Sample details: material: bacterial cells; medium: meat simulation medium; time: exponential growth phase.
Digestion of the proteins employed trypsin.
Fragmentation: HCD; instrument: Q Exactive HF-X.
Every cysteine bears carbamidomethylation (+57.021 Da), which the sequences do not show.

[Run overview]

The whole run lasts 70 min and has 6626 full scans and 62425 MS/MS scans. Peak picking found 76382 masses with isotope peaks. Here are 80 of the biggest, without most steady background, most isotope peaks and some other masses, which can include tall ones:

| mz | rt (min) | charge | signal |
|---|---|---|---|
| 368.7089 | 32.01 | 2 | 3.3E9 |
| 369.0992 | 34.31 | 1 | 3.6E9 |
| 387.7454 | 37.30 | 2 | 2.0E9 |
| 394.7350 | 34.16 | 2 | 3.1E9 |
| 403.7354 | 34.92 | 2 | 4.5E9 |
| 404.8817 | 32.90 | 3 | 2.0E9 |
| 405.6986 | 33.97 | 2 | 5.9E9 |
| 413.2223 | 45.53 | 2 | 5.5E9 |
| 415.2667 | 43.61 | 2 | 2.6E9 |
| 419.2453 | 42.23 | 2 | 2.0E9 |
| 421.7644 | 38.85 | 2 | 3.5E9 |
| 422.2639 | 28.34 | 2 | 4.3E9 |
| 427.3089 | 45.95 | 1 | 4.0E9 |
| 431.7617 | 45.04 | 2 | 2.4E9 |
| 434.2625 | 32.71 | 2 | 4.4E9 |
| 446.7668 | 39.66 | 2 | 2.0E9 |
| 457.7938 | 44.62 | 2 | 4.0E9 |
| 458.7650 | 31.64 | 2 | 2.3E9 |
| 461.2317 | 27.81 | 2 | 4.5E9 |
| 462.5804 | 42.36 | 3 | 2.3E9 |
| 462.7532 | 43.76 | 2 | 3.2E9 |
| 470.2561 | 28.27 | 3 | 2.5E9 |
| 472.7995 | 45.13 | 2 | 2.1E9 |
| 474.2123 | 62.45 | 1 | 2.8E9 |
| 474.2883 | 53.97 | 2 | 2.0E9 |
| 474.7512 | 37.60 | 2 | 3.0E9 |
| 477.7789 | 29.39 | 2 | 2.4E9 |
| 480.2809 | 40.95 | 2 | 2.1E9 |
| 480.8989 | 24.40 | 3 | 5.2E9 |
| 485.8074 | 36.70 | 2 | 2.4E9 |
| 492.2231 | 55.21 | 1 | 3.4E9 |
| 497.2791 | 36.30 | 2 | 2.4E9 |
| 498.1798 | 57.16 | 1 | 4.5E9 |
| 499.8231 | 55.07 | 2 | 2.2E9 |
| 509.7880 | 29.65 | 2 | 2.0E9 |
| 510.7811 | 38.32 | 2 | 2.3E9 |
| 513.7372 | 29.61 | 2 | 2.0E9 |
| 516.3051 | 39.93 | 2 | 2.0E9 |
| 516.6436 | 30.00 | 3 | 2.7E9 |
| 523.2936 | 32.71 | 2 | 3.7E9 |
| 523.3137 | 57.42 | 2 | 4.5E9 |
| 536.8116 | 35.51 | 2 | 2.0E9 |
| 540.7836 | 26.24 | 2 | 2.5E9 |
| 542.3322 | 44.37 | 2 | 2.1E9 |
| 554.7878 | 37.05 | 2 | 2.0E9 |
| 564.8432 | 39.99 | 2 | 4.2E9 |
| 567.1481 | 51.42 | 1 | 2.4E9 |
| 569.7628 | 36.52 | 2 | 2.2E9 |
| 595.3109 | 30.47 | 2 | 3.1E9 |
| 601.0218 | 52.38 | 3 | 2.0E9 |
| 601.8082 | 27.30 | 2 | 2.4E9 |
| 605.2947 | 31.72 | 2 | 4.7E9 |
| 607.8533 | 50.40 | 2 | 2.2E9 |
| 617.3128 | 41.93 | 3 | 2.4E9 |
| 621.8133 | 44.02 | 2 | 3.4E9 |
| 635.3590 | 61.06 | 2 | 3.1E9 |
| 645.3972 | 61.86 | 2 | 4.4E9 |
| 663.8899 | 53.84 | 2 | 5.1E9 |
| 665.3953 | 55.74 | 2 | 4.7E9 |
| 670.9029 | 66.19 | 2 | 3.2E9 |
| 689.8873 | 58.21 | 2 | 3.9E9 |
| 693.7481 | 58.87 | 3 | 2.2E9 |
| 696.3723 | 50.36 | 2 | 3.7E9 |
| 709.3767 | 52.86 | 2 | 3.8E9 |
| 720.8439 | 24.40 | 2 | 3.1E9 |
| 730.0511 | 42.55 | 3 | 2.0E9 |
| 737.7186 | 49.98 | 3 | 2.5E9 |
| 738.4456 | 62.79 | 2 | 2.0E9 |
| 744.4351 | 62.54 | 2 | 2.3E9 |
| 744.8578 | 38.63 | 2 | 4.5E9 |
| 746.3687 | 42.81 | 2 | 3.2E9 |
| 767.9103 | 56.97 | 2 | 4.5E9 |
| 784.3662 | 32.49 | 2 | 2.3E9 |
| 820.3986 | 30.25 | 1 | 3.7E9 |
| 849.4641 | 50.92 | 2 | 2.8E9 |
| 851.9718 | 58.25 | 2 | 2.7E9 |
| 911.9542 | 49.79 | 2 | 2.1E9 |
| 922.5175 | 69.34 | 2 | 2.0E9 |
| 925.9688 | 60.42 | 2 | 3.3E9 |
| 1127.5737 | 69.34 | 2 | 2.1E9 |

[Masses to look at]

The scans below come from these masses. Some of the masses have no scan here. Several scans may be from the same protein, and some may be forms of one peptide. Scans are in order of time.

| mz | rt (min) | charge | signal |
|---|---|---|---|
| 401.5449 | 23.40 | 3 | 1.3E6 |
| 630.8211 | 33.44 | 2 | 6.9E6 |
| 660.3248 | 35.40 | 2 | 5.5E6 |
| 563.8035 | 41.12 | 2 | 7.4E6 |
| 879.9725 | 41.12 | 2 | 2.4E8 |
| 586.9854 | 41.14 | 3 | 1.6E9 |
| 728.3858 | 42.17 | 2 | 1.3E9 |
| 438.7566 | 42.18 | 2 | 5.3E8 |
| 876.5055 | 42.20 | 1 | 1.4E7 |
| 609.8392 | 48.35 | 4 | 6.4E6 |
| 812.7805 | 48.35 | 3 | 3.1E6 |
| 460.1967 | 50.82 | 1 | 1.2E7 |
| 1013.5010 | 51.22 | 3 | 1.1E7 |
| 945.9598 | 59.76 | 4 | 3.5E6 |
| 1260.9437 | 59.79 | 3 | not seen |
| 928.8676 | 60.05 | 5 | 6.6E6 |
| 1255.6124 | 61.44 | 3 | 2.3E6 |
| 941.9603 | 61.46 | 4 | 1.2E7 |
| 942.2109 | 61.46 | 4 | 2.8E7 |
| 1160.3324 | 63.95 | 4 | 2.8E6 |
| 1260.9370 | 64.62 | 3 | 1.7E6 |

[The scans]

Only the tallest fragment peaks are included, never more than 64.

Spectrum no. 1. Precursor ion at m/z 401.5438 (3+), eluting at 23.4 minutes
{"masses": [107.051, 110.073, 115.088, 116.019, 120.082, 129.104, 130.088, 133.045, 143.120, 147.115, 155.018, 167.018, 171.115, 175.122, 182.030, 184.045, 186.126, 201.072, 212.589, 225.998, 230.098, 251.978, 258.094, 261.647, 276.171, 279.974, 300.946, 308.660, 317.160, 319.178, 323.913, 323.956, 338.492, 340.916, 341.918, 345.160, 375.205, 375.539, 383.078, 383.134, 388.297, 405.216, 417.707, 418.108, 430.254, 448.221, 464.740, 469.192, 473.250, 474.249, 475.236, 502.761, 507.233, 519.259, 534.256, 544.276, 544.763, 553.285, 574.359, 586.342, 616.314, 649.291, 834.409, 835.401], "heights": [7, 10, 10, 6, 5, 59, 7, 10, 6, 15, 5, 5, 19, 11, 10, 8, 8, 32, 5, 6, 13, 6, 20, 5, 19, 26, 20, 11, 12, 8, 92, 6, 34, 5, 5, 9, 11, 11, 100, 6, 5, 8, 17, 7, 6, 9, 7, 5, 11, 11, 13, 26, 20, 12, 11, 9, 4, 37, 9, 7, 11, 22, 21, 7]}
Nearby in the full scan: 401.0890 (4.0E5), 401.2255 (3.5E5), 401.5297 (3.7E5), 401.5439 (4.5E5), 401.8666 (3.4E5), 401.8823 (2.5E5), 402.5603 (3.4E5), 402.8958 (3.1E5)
Leading candidate: PTGLGKDEETR
Estimated confidence: very high
Protein: Formate acetyltransferase (pflB, A0AAW9KBM5)
Peak labels:
y10²⁺ 553.285
y9²⁺ 502.761
y5 649.291
y7 834.409
a2 171.115
y2 276.171
y7²⁺ 417.707
y8²⁺ 474.249
y1 175.122
y4 534.256
y10-H2O²⁺ 544.276
y3 405.216

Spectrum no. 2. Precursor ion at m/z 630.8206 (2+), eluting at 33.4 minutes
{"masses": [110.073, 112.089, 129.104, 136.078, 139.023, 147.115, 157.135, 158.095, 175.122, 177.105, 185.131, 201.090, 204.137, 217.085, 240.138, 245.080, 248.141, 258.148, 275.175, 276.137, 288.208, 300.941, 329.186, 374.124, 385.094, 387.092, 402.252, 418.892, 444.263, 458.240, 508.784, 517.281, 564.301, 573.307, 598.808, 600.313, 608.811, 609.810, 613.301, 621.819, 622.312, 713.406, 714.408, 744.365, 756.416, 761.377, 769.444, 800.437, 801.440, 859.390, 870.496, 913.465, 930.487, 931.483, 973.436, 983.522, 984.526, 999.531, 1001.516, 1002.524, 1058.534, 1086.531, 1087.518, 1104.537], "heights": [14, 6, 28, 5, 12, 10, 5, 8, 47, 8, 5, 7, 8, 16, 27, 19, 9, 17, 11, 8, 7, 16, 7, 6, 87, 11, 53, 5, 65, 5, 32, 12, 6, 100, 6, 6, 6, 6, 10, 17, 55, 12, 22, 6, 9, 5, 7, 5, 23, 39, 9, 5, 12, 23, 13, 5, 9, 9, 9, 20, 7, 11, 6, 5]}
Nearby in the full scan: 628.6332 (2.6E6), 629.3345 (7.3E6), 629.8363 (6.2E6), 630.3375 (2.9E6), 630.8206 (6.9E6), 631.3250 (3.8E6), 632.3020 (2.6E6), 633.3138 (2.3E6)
Leading candidate: DEETRIDNLR
Estimated confidence: very high
Protein: Formate acetyltransferase (pflB, A0AAW9KBM5)
Peak labels:
y9²⁺ 573.307
y7²⁺ 444.263
precursor-NH3²⁺ 622.312
y3 402.252
y1 175.122
b7 859.390
y8²⁺ 508.784
b2 245.080
precursor-H2O²⁺ 621.819
a2 217.085
b8 973.436
y4 517.281
b9 1086.531
y7-NH3 870.496
y8-NH3 999.531
y1-NH3 158.095
a9 1058.534
y6-NH3 769.444
y2 288.208
b6 744.365
y9-H2O²⁺ 564.301
R-NH3 immonium 112.089
b3 374.124

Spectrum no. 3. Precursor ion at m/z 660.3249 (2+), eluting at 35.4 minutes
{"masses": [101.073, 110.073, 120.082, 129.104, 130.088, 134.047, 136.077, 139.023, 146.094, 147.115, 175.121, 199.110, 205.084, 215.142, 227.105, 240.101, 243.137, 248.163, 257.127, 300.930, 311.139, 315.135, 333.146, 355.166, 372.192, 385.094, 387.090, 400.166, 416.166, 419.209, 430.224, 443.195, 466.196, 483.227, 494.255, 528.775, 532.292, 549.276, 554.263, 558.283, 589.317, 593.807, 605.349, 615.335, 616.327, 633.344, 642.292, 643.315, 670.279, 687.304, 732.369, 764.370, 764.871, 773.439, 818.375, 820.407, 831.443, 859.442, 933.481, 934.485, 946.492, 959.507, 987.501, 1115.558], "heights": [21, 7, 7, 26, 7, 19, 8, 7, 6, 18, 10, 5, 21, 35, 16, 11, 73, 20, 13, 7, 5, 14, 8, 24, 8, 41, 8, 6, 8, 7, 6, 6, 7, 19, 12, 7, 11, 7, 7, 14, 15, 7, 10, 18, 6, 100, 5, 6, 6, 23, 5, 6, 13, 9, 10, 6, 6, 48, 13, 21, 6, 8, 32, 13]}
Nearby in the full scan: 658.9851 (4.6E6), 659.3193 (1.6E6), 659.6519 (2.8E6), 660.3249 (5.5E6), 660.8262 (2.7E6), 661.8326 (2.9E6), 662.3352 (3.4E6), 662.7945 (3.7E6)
Leading candidate: FRDLTPEQQAD
Estimated confidence: very high
Protein: Formate acetyltransferase (pflB, A0AAW9KBM5)
Peak labels:
b5 633.344
b7 859.442
b8 987.501
internal PEQ 355.166
y6 687.304
y2 205.084
Q immonium 101.073
y1 134.047
internal PEQQ 483.227
b5-H2O 615.335
b9²⁺ 558.283
y3-H2O 315.135
b9 1115.558
b8²⁺ 494.255
b4 532.292
a5 605.349
a8 959.507
y3 333.146
internal PEQQA 554.263
b10²⁺ 593.807
b3 419.209
F immonium 120.082
b9-H2O²⁺ 549.276
y4-H2O 443.195
a7 831.443
y6-NH3 670.279
b7²⁺ 430.224

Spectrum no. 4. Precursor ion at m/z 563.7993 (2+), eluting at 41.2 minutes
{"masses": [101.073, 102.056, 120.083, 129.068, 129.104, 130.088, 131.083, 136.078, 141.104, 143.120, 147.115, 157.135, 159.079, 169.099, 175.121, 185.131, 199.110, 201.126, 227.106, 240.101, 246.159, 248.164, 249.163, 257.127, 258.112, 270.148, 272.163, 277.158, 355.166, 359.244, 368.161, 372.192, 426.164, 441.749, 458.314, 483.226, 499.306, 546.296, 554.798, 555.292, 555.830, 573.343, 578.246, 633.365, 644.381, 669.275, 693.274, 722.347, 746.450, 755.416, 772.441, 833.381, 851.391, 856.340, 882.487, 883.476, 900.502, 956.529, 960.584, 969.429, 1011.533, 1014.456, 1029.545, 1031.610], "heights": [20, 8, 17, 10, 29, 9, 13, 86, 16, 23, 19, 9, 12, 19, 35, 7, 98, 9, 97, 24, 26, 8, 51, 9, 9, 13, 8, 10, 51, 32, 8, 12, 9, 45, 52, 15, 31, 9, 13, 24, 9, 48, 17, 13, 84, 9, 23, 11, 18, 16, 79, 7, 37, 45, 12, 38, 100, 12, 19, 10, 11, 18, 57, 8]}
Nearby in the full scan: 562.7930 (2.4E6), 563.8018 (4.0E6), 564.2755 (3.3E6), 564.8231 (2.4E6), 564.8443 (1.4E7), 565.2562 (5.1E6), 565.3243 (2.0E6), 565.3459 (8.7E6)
Leading candidate: PEQQADVIAR
Estimated confidence: high
Protein: Formate acetyltransferase (pflB, A0AAW9KBM5)
Peak labels:
y8 900.502
a2 199.110
b2 227.106
y6 644.381
y7 772.441
y9 1029.545
y4 458.314
b3 355.166
y5 573.343
y8-H2O²⁺ 441.749
y8-NH3 883.476
y1 175.121
y3 359.244
y2 246.159
internal EQ-H2O 240.101
precursor-NH3²⁺ 555.292
Q immonium 101.073
y7-NH3 755.416
b4 483.226
precursor-H2O²⁺ 554.798
y8-H2O 882.487
y9-H2O 1011.533
internal QQ 257.127
internal IA-CO 157.135
internal EQ 258.112
E immonium 102.056
internal IA 185.131

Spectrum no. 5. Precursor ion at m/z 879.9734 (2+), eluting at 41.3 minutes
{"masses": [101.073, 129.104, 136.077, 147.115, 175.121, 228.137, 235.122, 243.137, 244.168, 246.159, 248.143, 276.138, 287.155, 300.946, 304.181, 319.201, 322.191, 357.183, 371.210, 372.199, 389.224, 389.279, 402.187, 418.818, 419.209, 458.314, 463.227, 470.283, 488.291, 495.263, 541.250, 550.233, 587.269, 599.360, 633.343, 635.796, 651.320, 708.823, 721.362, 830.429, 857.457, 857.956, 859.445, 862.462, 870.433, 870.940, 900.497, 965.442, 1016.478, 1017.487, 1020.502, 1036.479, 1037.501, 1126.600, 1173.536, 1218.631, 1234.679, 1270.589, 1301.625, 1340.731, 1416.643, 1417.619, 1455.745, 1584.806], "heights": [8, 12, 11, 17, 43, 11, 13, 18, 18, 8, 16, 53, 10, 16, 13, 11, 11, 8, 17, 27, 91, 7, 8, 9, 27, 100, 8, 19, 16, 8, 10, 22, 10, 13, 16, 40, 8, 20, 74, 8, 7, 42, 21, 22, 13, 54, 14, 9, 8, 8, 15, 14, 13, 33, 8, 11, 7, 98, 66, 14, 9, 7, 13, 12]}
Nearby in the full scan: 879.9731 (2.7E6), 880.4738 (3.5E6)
Against scan 3, the neutral mass is about 439.30 Da heavier. Recurring here: scan 3's b3, b5 and b7. Shifted by that mass: scan 3's y6 to 1126.600 (y10 here).
Leading candidate: FRDLTPEQQADVIAR
Estimated confidence: very high
Protein: Formate acetyltransferase (pflB, A0AAW9KBM5)
Peak labels:
y4 458.314
b11 1301.625
y1 175.121
y10 1126.600
b3 419.209
b7 859.445
b5 633.343
y8 900.497
y12 1340.731
b2 304.181
b14 1584.806
b2-NH3 287.155
Q immonium 101.073
y2 246.159
b11²⁺ 651.320
b3-NH3 402.187

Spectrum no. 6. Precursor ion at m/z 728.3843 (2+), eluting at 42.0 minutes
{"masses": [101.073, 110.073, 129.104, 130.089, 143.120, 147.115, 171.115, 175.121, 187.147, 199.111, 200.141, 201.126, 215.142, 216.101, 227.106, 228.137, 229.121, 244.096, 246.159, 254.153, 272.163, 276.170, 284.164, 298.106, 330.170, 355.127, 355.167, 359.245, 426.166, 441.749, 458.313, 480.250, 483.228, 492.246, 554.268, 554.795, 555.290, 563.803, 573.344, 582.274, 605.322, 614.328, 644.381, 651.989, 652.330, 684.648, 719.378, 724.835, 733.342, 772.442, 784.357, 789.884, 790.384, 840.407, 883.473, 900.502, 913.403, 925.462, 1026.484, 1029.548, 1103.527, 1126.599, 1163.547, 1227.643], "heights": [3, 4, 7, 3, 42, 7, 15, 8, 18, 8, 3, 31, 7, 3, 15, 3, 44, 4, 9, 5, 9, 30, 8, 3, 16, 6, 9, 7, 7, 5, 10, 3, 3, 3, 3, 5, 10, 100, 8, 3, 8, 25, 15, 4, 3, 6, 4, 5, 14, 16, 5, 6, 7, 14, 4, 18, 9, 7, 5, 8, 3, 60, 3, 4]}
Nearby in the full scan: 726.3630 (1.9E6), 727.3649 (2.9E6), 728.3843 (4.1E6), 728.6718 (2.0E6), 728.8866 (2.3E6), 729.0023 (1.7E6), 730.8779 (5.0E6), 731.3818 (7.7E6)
Against scan 5, the neutral mass is about 303.18 Da lighter. Recurring here: that scan's y1, y2, y4, y8 and y10. Moved by the same mass: that scan's b5 to 330.170 (b3 here).
Leading candidate: DLTPEQQADVIAR
Estimated confidence: very high
Protein: Formate acetyltransferase (pflB, A0AAW9KBM5)
Peak labels:
y10²⁺ 563.803
y10 1126.599
b2 229.121
a2 201.126
y11²⁺ 614.328
y8 900.502
internal LT-CO 187.147
b3 330.170
y7 772.442
y6 644.381
internal PE 227.106
internal TP-CO 171.115
y10-NH3²⁺ 555.290
y4 458.313
internal PEQ 355.167
y2 246.159
y1 175.121
y9 1029.548
y11-H2O²⁺ 605.322
internal TP 199.111
y5 573.344
y3 359.245
internal LT 215.142
y8-H2O²⁺ 441.749
y10-H2O²⁺ 554.795
precursor-H2O²⁺ 719.378
y11 1227.643
y8-NH3 883.473
internal PEQQ 483.228
Q immonium 101.073
internal PEQQA 554.268

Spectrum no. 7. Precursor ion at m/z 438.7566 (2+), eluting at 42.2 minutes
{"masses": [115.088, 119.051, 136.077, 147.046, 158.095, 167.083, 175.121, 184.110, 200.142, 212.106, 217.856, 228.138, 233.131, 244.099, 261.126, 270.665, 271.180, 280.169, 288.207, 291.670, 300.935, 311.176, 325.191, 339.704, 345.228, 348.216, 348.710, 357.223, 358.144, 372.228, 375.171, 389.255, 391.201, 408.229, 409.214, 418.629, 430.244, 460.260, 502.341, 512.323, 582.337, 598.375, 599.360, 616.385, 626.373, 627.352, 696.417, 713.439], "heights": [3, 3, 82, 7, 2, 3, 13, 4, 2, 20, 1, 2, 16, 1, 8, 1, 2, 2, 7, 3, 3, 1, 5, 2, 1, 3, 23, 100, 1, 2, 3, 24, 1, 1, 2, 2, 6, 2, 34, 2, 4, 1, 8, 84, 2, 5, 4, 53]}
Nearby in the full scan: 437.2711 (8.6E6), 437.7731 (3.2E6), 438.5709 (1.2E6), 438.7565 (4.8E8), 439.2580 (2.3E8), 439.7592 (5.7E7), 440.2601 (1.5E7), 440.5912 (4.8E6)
Leading candidate: YPNLTIR
Estimated confidence: very high
Protein: Formate acetyltransferase (pflB, A0AAW9KBM5)
Peak labels:
y6²⁺ 357.223
y5 616.385
Y immonium 136.077
y6 713.439
y4 502.341
y3 389.255
y6-NH3²⁺ 348.710
internal PN 212.106
a2 233.131
y1 175.121
b2 261.126
y5-NH3 599.360
y2 288.207
precursor-NH3²⁺ 430.244
internal PNL 325.191
internal PN-CO 184.110
y6-NH3 696.417
b3 375.171
y6-H2O²⁺ 348.216
internal NL-CO 200.142
y1-NH3 158.095
y3-NH3 372.228
internal NL 228.138
y2-NH3 271.180
b3-NH3 358.144
y5-H2O 598.375

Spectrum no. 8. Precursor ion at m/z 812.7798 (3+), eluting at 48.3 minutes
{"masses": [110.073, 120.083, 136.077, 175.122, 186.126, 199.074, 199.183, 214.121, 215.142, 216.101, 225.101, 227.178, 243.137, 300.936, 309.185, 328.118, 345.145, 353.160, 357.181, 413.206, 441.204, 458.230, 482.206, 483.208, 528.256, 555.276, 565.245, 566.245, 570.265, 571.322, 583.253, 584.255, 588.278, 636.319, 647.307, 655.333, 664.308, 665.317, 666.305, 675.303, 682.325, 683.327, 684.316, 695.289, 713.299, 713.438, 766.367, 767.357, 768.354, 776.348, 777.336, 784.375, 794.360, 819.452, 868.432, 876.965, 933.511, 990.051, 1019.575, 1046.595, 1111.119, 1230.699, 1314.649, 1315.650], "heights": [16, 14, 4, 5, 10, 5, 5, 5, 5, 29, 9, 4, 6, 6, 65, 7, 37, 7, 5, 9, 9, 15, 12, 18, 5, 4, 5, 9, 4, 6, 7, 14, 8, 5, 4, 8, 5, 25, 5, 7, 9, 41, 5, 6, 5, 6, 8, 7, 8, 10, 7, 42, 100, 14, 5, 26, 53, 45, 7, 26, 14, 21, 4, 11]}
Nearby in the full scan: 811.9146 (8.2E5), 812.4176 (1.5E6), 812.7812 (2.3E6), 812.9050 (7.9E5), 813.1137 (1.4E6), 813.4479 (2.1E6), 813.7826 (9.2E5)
Leading candidate: TNELLLDAQAHPEKYPNLTIR
Estimated confidence: high
Protein: Formate acetyltransferase (pflB, A0AAW9KBM5)
Peak labels:
y16²⁺ 933.511
y17²⁺ 990.051
b3 345.145
b2 216.101
y18²⁺ 1046.595
y15²⁺ 876.965
y10 1230.699
H immonium 110.073
b4 458.230
y19²⁺ 1111.119
y14²⁺ 819.452
y3-H2O²⁺ 186.126
b4-NH3 441.204
b3-NH3 328.118
y6 713.438
b5 571.322
internal NEL 357.181
y1 175.122
b2-NH3 199.074
Y immonium 136.077

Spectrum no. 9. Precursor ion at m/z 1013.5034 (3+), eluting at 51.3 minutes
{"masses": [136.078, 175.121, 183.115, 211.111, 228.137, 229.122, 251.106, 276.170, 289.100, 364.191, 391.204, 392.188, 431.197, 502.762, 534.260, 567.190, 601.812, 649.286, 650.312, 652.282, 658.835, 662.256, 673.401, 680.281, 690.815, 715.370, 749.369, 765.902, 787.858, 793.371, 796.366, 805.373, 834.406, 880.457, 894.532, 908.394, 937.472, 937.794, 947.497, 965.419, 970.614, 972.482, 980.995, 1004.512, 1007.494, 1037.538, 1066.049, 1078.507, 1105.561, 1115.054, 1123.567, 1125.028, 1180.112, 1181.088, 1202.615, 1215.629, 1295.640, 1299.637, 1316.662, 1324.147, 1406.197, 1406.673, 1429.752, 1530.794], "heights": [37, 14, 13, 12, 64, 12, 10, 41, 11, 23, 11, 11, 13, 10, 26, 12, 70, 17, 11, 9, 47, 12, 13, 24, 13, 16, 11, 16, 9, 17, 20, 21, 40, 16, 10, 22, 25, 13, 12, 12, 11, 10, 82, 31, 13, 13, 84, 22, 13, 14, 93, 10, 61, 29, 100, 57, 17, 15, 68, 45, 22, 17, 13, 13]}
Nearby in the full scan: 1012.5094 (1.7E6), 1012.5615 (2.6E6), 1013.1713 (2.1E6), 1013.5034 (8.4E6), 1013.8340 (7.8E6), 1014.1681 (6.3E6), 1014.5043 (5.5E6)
Compared with scan 1, the neutral mass is about 1835.88 Da heavier. The peaks in common include scan 1's y1, y2, y4, y5, y7 and y9²⁺.
Leading candidate: LN[+0.9840]YGCALDGISNTQTINPTGLGKDEETR
Estimated confidence: moderate
Protein: Formate acetyltransferase (pflB, A0AAW9KBM5), if the peptide is right
Peak labels:
y11 1202.615
y21²⁺ 1123.567
y20²⁺ 1066.049
y18²⁺ 980.995
y11²⁺ 601.812
y12 1316.662
internal IN 228.137
y22²⁺ 1180.112
y23²⁺ 1215.629
y12²⁺ 658.835
y25²⁺ 1324.147
y2 276.170
y7 834.406
Y immonium 136.078
y9 1004.512
y4 534.260
y17²⁺ 937.472
b6 680.281
a3 364.191
b8 908.394
b10 1078.507
y5 649.286
b7 793.371
y24²⁺ 1295.640
y14²⁺ 765.902
y13²⁺ 715.370
y16²⁺ 880.457
y12-NH3 1299.637
y1 175.121
y21-NH3²⁺ 1115.054
precursor-H2O³⁺ 1007.494
y13 1429.752
y14 1530.794
y10 1105.561
y19²⁺ 1037.538
b4-H2O 431.197
b2 229.122
b2-H2O 211.111
b9 965.419
y8 947.497
b3 392.188
internal GCA 289.100
y18-NH3²⁺ 972.482
y9²⁺ 502.762
a6 652.282

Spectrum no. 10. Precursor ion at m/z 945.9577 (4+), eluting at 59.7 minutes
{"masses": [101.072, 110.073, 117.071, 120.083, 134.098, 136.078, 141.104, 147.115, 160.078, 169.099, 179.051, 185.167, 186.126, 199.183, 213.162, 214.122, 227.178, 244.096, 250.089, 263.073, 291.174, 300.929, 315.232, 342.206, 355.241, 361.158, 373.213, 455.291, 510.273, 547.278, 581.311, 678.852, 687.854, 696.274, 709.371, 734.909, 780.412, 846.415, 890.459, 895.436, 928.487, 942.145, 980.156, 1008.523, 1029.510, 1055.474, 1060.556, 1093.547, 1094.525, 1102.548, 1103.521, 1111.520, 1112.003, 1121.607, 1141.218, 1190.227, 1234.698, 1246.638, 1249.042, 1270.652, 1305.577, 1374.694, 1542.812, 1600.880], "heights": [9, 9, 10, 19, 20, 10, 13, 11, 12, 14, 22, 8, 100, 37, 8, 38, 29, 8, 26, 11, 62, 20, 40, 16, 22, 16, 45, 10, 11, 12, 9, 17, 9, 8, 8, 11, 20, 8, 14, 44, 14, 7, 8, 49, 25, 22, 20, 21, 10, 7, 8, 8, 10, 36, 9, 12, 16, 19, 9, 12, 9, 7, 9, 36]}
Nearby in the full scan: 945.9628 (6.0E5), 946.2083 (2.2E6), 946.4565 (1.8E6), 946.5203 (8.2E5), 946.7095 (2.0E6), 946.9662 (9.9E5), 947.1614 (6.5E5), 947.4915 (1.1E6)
Leading candidate: NVM[+15.9949]DGYFDNSGYHLNVNVFTNELLLDAQAHPEK
Estimated confidence: high
Protein: Formate acetyltransferase (pflB, A0AAW9KBM5)
Peak labels:
a2 186.126
y9 1008.523
y3 373.213
y8 895.436
b2 214.122
y10 1121.607
y7 780.412
F immonium 120.083
y11 1234.698
b3 361.158
internal LLD 342.206
y1 147.115
y4 510.273
Y immonium 136.078
internal LLLD 455.291
y5 581.311
Q immonium 101.072
H immonium 110.073
y6 709.371
y26³⁺ 980.156
b6 696.274
y29³⁺ 1102.548

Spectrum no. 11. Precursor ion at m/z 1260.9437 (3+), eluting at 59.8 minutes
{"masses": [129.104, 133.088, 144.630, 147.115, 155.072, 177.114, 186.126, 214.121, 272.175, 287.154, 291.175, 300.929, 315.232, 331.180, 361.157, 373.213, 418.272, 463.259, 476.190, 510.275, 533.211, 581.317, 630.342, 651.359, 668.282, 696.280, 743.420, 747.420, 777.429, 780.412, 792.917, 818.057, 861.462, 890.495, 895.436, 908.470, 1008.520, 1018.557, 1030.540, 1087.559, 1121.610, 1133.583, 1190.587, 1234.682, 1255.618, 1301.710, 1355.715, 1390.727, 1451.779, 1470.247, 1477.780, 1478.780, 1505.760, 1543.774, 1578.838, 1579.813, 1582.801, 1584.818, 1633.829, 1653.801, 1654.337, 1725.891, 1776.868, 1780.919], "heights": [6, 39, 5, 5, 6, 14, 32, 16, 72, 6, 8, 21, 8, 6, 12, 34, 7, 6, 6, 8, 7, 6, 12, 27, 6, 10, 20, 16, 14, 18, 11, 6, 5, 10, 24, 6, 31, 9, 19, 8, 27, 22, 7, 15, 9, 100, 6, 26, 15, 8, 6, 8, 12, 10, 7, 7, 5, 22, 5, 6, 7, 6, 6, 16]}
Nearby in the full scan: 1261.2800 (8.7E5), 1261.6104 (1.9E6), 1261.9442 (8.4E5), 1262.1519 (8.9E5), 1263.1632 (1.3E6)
The same neutral mass as scan 10, in a different charge state and at about the same time. Shared peaks include scan 10's y3, y4, y5, y7, y8, y9, y10 and y11.
Leading candidate: NVM[+15.9949]DGYFDNSGYHLNVNVFTNELLLDAQAHPEK
Estimated confidence: high
Protein: Formate acetyltransferase (pflB, A0AAW9KBM5)
Peak labels:
y3 373.213
a2 186.126
y9 1008.520
y10 1121.610
y8 895.436
y7 780.412
b2 214.121
y11 1234.682
b3 361.157
b6 696.280
y4 510.275
y13 M+1 1478.780
y14 1578.838
b5 533.211
y15 1725.891
b4 476.190
a6 668.282
y1-H2O 129.104
y13 1477.780
y5 581.317
y1 147.115

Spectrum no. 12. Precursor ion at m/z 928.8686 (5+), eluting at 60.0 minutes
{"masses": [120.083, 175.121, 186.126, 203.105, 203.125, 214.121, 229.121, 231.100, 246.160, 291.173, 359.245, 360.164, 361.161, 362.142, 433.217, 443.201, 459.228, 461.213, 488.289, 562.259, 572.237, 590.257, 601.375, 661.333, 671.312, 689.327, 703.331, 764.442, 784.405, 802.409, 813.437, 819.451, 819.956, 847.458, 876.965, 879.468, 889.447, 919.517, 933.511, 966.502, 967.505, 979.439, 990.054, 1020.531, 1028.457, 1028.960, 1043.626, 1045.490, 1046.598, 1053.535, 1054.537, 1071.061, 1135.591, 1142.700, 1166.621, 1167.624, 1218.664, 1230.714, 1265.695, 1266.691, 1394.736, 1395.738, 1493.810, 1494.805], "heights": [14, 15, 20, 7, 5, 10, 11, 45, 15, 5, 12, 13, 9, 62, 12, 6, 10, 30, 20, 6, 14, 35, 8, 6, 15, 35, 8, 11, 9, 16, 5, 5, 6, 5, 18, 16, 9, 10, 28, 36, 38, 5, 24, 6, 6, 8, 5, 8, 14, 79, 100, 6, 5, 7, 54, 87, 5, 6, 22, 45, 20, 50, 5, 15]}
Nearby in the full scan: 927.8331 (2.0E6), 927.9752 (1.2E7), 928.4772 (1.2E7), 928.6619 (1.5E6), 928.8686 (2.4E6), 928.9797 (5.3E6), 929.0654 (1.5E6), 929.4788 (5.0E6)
Leading candidate: NVM[+15.9949]DGYFDNSGYHLNVNVFTNELLLDAQAHPEKYPNLTIR picked at isotope +2
Estimated confidence: moderate
Protein: Formate acetyltransferase (pflB, A0AAW9KBM5), if the peptide is right
Peak labels:
y16²⁺ 933.511
y17²⁺ 990.054
a2 186.126
y15²⁺ 876.965
y1 175.121
F immonium 120.083
y18²⁺ 1046.598
b2 214.121
b3 361.161
b18²⁺ M+1 1028.960
y10 1230.714
y14²⁺ M+1 819.956
b18²⁺ 1028.457
y14²⁺ 819.451
y21²⁺ 1218.664

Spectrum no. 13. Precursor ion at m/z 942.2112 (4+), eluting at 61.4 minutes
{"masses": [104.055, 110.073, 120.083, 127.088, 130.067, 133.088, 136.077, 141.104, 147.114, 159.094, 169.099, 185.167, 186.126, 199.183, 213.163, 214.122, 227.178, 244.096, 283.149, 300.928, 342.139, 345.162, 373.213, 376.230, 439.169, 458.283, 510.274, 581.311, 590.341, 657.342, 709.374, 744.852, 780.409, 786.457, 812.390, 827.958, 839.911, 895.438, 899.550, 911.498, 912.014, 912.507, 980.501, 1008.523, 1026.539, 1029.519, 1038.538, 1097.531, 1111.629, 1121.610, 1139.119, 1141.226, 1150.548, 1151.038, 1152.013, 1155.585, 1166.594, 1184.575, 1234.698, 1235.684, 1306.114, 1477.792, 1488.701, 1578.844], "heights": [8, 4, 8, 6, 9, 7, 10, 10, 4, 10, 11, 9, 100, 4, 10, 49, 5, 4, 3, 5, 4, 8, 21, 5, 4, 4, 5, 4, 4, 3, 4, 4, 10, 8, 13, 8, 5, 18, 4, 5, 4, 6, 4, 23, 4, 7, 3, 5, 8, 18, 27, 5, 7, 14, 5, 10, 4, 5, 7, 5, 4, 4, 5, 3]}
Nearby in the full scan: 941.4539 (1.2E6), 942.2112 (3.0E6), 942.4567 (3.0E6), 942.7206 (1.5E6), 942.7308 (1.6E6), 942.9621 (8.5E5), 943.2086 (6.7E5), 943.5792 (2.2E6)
Leading candidate: NVMDGYFDNSGYHLNVNVFTNELLLDAQAHPEK picked at isotope +1
Estimated confidence: moderate
Protein: Formate acetyltransferase (pflB, A0AAW9KBM5), if the peptide is right
Peak labels:
a2 186.126
b2 214.122
y9 1008.523
y3 373.213
y10 1121.610
y8 895.438
y7 780.409
Y immonium 136.077
y2-NH3²⁺ 130.067
M immonium 104.055
b3 345.162
F immonium 120.083
y11 1234.698
y31³⁺ 1184.575
y4 510.274
internal LL 227.178
y5 581.311
y1 147.114
y6 709.374
internal LL-CO 199.183
y13 1477.792
H immonium 110.073
internal NE 244.096
y14 1578.844

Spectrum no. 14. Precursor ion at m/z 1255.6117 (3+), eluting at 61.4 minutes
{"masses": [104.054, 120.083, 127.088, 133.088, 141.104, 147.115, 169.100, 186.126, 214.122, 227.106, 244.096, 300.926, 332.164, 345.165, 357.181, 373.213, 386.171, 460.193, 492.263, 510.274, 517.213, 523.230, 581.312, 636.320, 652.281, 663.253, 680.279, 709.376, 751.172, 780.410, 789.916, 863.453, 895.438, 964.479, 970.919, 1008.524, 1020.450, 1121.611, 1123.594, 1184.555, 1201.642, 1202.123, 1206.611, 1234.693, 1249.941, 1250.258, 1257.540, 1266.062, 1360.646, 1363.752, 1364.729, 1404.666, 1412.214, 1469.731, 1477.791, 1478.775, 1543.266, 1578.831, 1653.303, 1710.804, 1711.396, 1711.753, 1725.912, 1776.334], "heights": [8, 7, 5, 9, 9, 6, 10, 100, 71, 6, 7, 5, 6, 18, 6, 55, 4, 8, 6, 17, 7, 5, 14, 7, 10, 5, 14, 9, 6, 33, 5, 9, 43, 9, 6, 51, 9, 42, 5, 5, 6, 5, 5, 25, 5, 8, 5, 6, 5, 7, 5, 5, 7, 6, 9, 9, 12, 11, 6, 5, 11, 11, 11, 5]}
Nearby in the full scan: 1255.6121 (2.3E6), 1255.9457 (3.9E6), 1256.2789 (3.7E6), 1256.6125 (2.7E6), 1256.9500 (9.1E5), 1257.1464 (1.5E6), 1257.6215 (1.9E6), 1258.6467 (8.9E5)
Against scan 10, this peptide measures about 15.99 Da lighter. Shared peaks include that scan's y4, y5, y6, y7, y8, y9, y10 and y11. Moved by the same mass: scan 10's b3 to 345.165, b6 to 680.279.
Leading candidate: NVMDGYFDNSGYHLNVNVFTNELLLDAQAHPEK
Estimated confidence: very high
Protein: Formate acetyltransferase (pflB, A0AAW9KBM5)
Peak labels:
a2 186.126
b2 214.122
y3 373.213
y9 1008.524
y8 895.438
y10 1121.611
y7 780.410
y11 1234.693
b3 345.165
y4 510.274
b6 680.279
y5 581.312
y27²⁺ 1543.266
y14 1578.831
y15 1725.912
a6 652.281
y6 709.376
y15²⁺ 863.453
y13 1477.791
b18²⁺ 1020.450
b4 460.193
M immonium 104.054
y25²⁺ 1412.214
b5 517.213
internal NE 244.096
y12 1363.752
F immonium 120.083
y29²⁺ 1653.303
y21²⁺ 1201.642
b22²⁺ 1266.062
y4-H2O 492.263
b17²⁺ 970.919
y26²⁺ 1469.731
internal PE 227.106
internal NEL 357.181
y1 147.115
y30²⁺ 1710.804
precursor-NH3³⁺ 1249.941
y14²⁺ 789.916
b22-NH3²⁺ 1257.540
b6-NH3 663.253
y31²⁺ 1776.334
internal DAQA 386.171

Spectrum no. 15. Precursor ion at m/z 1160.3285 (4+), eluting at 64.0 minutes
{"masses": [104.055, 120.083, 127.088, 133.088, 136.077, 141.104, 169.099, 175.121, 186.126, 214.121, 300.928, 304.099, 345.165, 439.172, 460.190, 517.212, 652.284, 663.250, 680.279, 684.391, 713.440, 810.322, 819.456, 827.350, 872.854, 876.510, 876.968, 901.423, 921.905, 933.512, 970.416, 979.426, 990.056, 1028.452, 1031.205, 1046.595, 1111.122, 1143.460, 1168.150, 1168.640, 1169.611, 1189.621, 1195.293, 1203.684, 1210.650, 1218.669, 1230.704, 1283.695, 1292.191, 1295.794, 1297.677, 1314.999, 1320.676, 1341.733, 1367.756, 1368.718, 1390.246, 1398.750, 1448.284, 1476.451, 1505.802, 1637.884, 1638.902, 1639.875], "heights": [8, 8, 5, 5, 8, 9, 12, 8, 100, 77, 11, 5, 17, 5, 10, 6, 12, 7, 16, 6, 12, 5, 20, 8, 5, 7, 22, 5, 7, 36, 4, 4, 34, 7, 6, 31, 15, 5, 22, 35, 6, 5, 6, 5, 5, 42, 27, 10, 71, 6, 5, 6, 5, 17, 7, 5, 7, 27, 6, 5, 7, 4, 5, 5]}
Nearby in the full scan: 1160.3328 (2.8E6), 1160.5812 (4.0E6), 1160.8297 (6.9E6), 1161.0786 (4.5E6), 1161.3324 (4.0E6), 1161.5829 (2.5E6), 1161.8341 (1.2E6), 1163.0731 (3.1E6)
Against scan 11, the neutral mass is about 857.48 Da heavier. The peaks in common include scan 11's b2. Shifted by that mass: scan 11's y3 to 1230.704 (y10 here), y4 to 1367.756 (y11 here), y7 to 1637.884 (y14 here).
Leading candidate: NVMDGYFDNSGYH[+15.9949]LNVNVFTNELLLDAQAHPEKYPNLTIR
Estimated confidence: very high
Protein: Formate acetyltransferase (pflB, A0AAW9KBM5)
Peak labels:
a2 186.126
b2 214.121
y22²⁺ 1292.191
y21²⁺ 1218.669
y16²⁺ 933.512
y17²⁺ 990.056
y18²⁺ 1046.595
y10 1230.704
y24²⁺ 1398.750
y20²⁺ 1168.150
y15²⁺ 876.968
y14²⁺ 819.456
y23²⁺ 1341.733
b3 345.165
b6 680.279
y19²⁺ 1111.122
y6 713.440
a6 652.284
y22-NH3²⁺ 1283.695
b4 460.190
F immonium 120.083
y1 175.121
b7 827.350
M immonium 104.055
Y immonium 136.077
b16²⁺ 921.905
y7 876.510
b6-NH3 663.250
y11 1367.756
b18²⁺ 1028.452
y24-NH3²⁺ 1390.246
y11²⁺ 684.391
b5 517.212
y25²⁺ 1448.284
b10 1143.460
internal MDG 304.099
b7-NH3 810.322
y14 1637.884
b17-NH3²⁺ 970.416

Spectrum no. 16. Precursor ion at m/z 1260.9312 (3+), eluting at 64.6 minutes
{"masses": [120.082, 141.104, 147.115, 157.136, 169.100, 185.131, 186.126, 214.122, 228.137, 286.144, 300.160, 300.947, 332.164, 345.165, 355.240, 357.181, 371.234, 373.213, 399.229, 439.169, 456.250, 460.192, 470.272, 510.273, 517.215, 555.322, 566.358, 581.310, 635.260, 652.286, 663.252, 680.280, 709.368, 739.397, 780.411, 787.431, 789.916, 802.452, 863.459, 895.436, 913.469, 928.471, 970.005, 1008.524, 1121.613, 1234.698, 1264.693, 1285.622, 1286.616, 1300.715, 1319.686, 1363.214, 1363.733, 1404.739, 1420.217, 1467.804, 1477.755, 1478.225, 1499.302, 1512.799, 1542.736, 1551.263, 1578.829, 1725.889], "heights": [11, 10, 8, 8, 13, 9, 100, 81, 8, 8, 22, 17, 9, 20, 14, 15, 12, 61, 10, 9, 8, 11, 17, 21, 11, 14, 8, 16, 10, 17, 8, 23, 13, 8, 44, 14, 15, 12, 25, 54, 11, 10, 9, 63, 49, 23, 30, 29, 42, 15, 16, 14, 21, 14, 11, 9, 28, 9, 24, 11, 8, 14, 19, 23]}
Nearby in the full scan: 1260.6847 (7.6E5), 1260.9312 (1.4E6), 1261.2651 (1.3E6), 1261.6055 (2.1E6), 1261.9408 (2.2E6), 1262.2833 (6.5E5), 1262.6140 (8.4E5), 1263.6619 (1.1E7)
The same neutral mass as scan 10, at another charge, but 5 min later. A modification may sit on another residue here, which would move the fragments between the two sites. Recurring here: that scan's y4, y5, y6, y7, y8, y9, y10 and y11.
Leading candidate: NVMDGYFDNSGYH[+15.9949]LNVNVFTNELLLDAQAHPEK
Estimated confidence: high
Protein: Formate acetyltransferase (pflB, A0AAW9KBM5)
Peak labels:
a2 186.126
b2 214.122
y9 1008.524
y3 373.213
y8 895.436
y10 1121.613
y7 780.411
y15²⁺ 863.459
b6 680.280
y11 1234.698
y15 1725.889
internal LDA 300.160
y12 1363.733
y4 510.273
b3 345.165
y14 1578.829
a6 652.286
y5 581.310
y23²⁺ 1319.686
y14²⁺ 789.916
internal NEL 357.181
y27²⁺ 1551.263
y24²⁺ 1363.214
y6 709.368
F immonium 120.082
b4 460.192
b5 517.215
y25²⁺ 1420.217
y17²⁺ 970.005
internal LN 228.137
y13²⁺ 739.397
y1 147.115
y27-NH3²⁺ 1542.736
b6-NH3 663.252

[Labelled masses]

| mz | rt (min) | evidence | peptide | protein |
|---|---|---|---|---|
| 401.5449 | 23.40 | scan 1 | PTGLGKDEETR | pflB |
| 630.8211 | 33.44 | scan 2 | DEETRIDNLR | pflB |
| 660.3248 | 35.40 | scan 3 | FRDLTPEQQAD | pflB |
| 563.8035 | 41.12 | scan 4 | PEQQADVIAR | pflB |
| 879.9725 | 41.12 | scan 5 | FRDLTPEQQADVIAR | pflB |
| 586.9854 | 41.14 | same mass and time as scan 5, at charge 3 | FRDLTPEQQADVIAR | pflB |
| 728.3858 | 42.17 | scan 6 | DLTPEQQADVIAR | pflB |
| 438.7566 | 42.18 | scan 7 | YPNLTIR | pflB |
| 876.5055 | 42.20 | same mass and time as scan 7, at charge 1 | YPNLTIR | pflB |
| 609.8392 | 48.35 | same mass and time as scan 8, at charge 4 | TNELLLDAQAHPEKYPNLTIR | pflB |
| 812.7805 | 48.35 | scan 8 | TNELLLDAQAHPEKYPNLTIR | pflB |
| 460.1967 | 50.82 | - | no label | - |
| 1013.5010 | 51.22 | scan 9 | LN[+0.9840]YGCALDGISNTQTINPTGLGKDEETR (uncertain) | pflB, if the peptide is right |
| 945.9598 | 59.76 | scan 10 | NVM[+15.9949]DGYFDNSGYHLNVNVFTNELLLDAQAHPEK | pflB |
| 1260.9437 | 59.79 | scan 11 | NVM[+15.9949]DGYFDNSGYHLNVNVFTNELLLDAQAHPEK | pflB |
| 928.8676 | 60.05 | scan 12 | NVM[+15.9949]DGYFDNSGYHLNVNVFTNELLLDAQAHPEKYPNLTIR picked at isotope +2 (uncertain) | pflB, if the peptide is right |
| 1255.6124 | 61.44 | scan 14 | NVMDGYFDNSGYHLNVNVFTNELLLDAQAHPEK | pflB |
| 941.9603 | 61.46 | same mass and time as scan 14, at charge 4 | NVMDGYFDNSGYHLNVNVFTNELLLDAQAHPEK | pflB |
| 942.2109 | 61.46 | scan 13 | NVMDGYFDNSGYHLNVNVFTNELLLDAQAHPEK picked at isotope +1 (uncertain) | pflB, if the peptide is right |
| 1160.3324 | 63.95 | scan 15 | NVMDGYFDNSGYH[+15.9949]LNVNVFTNELLLDAQAHPEKYPNLTIR | pflB |
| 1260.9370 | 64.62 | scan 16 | NVMDGYFDNSGYH[+15.9949]LNVNVFTNELLLDAQAHPEK | pflB |

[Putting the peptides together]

- Scans 1, 2, 3, 4, 5, 6, 7, 8, 10, 11, 14, 15 and 16: 10 peptides of Formate acetyltransferase (pflB, A0AAW9KBM5). These scans cover residues 665-720 and 728-742 of its 748 residues. Scans 9, 12 and 13 may belong here too.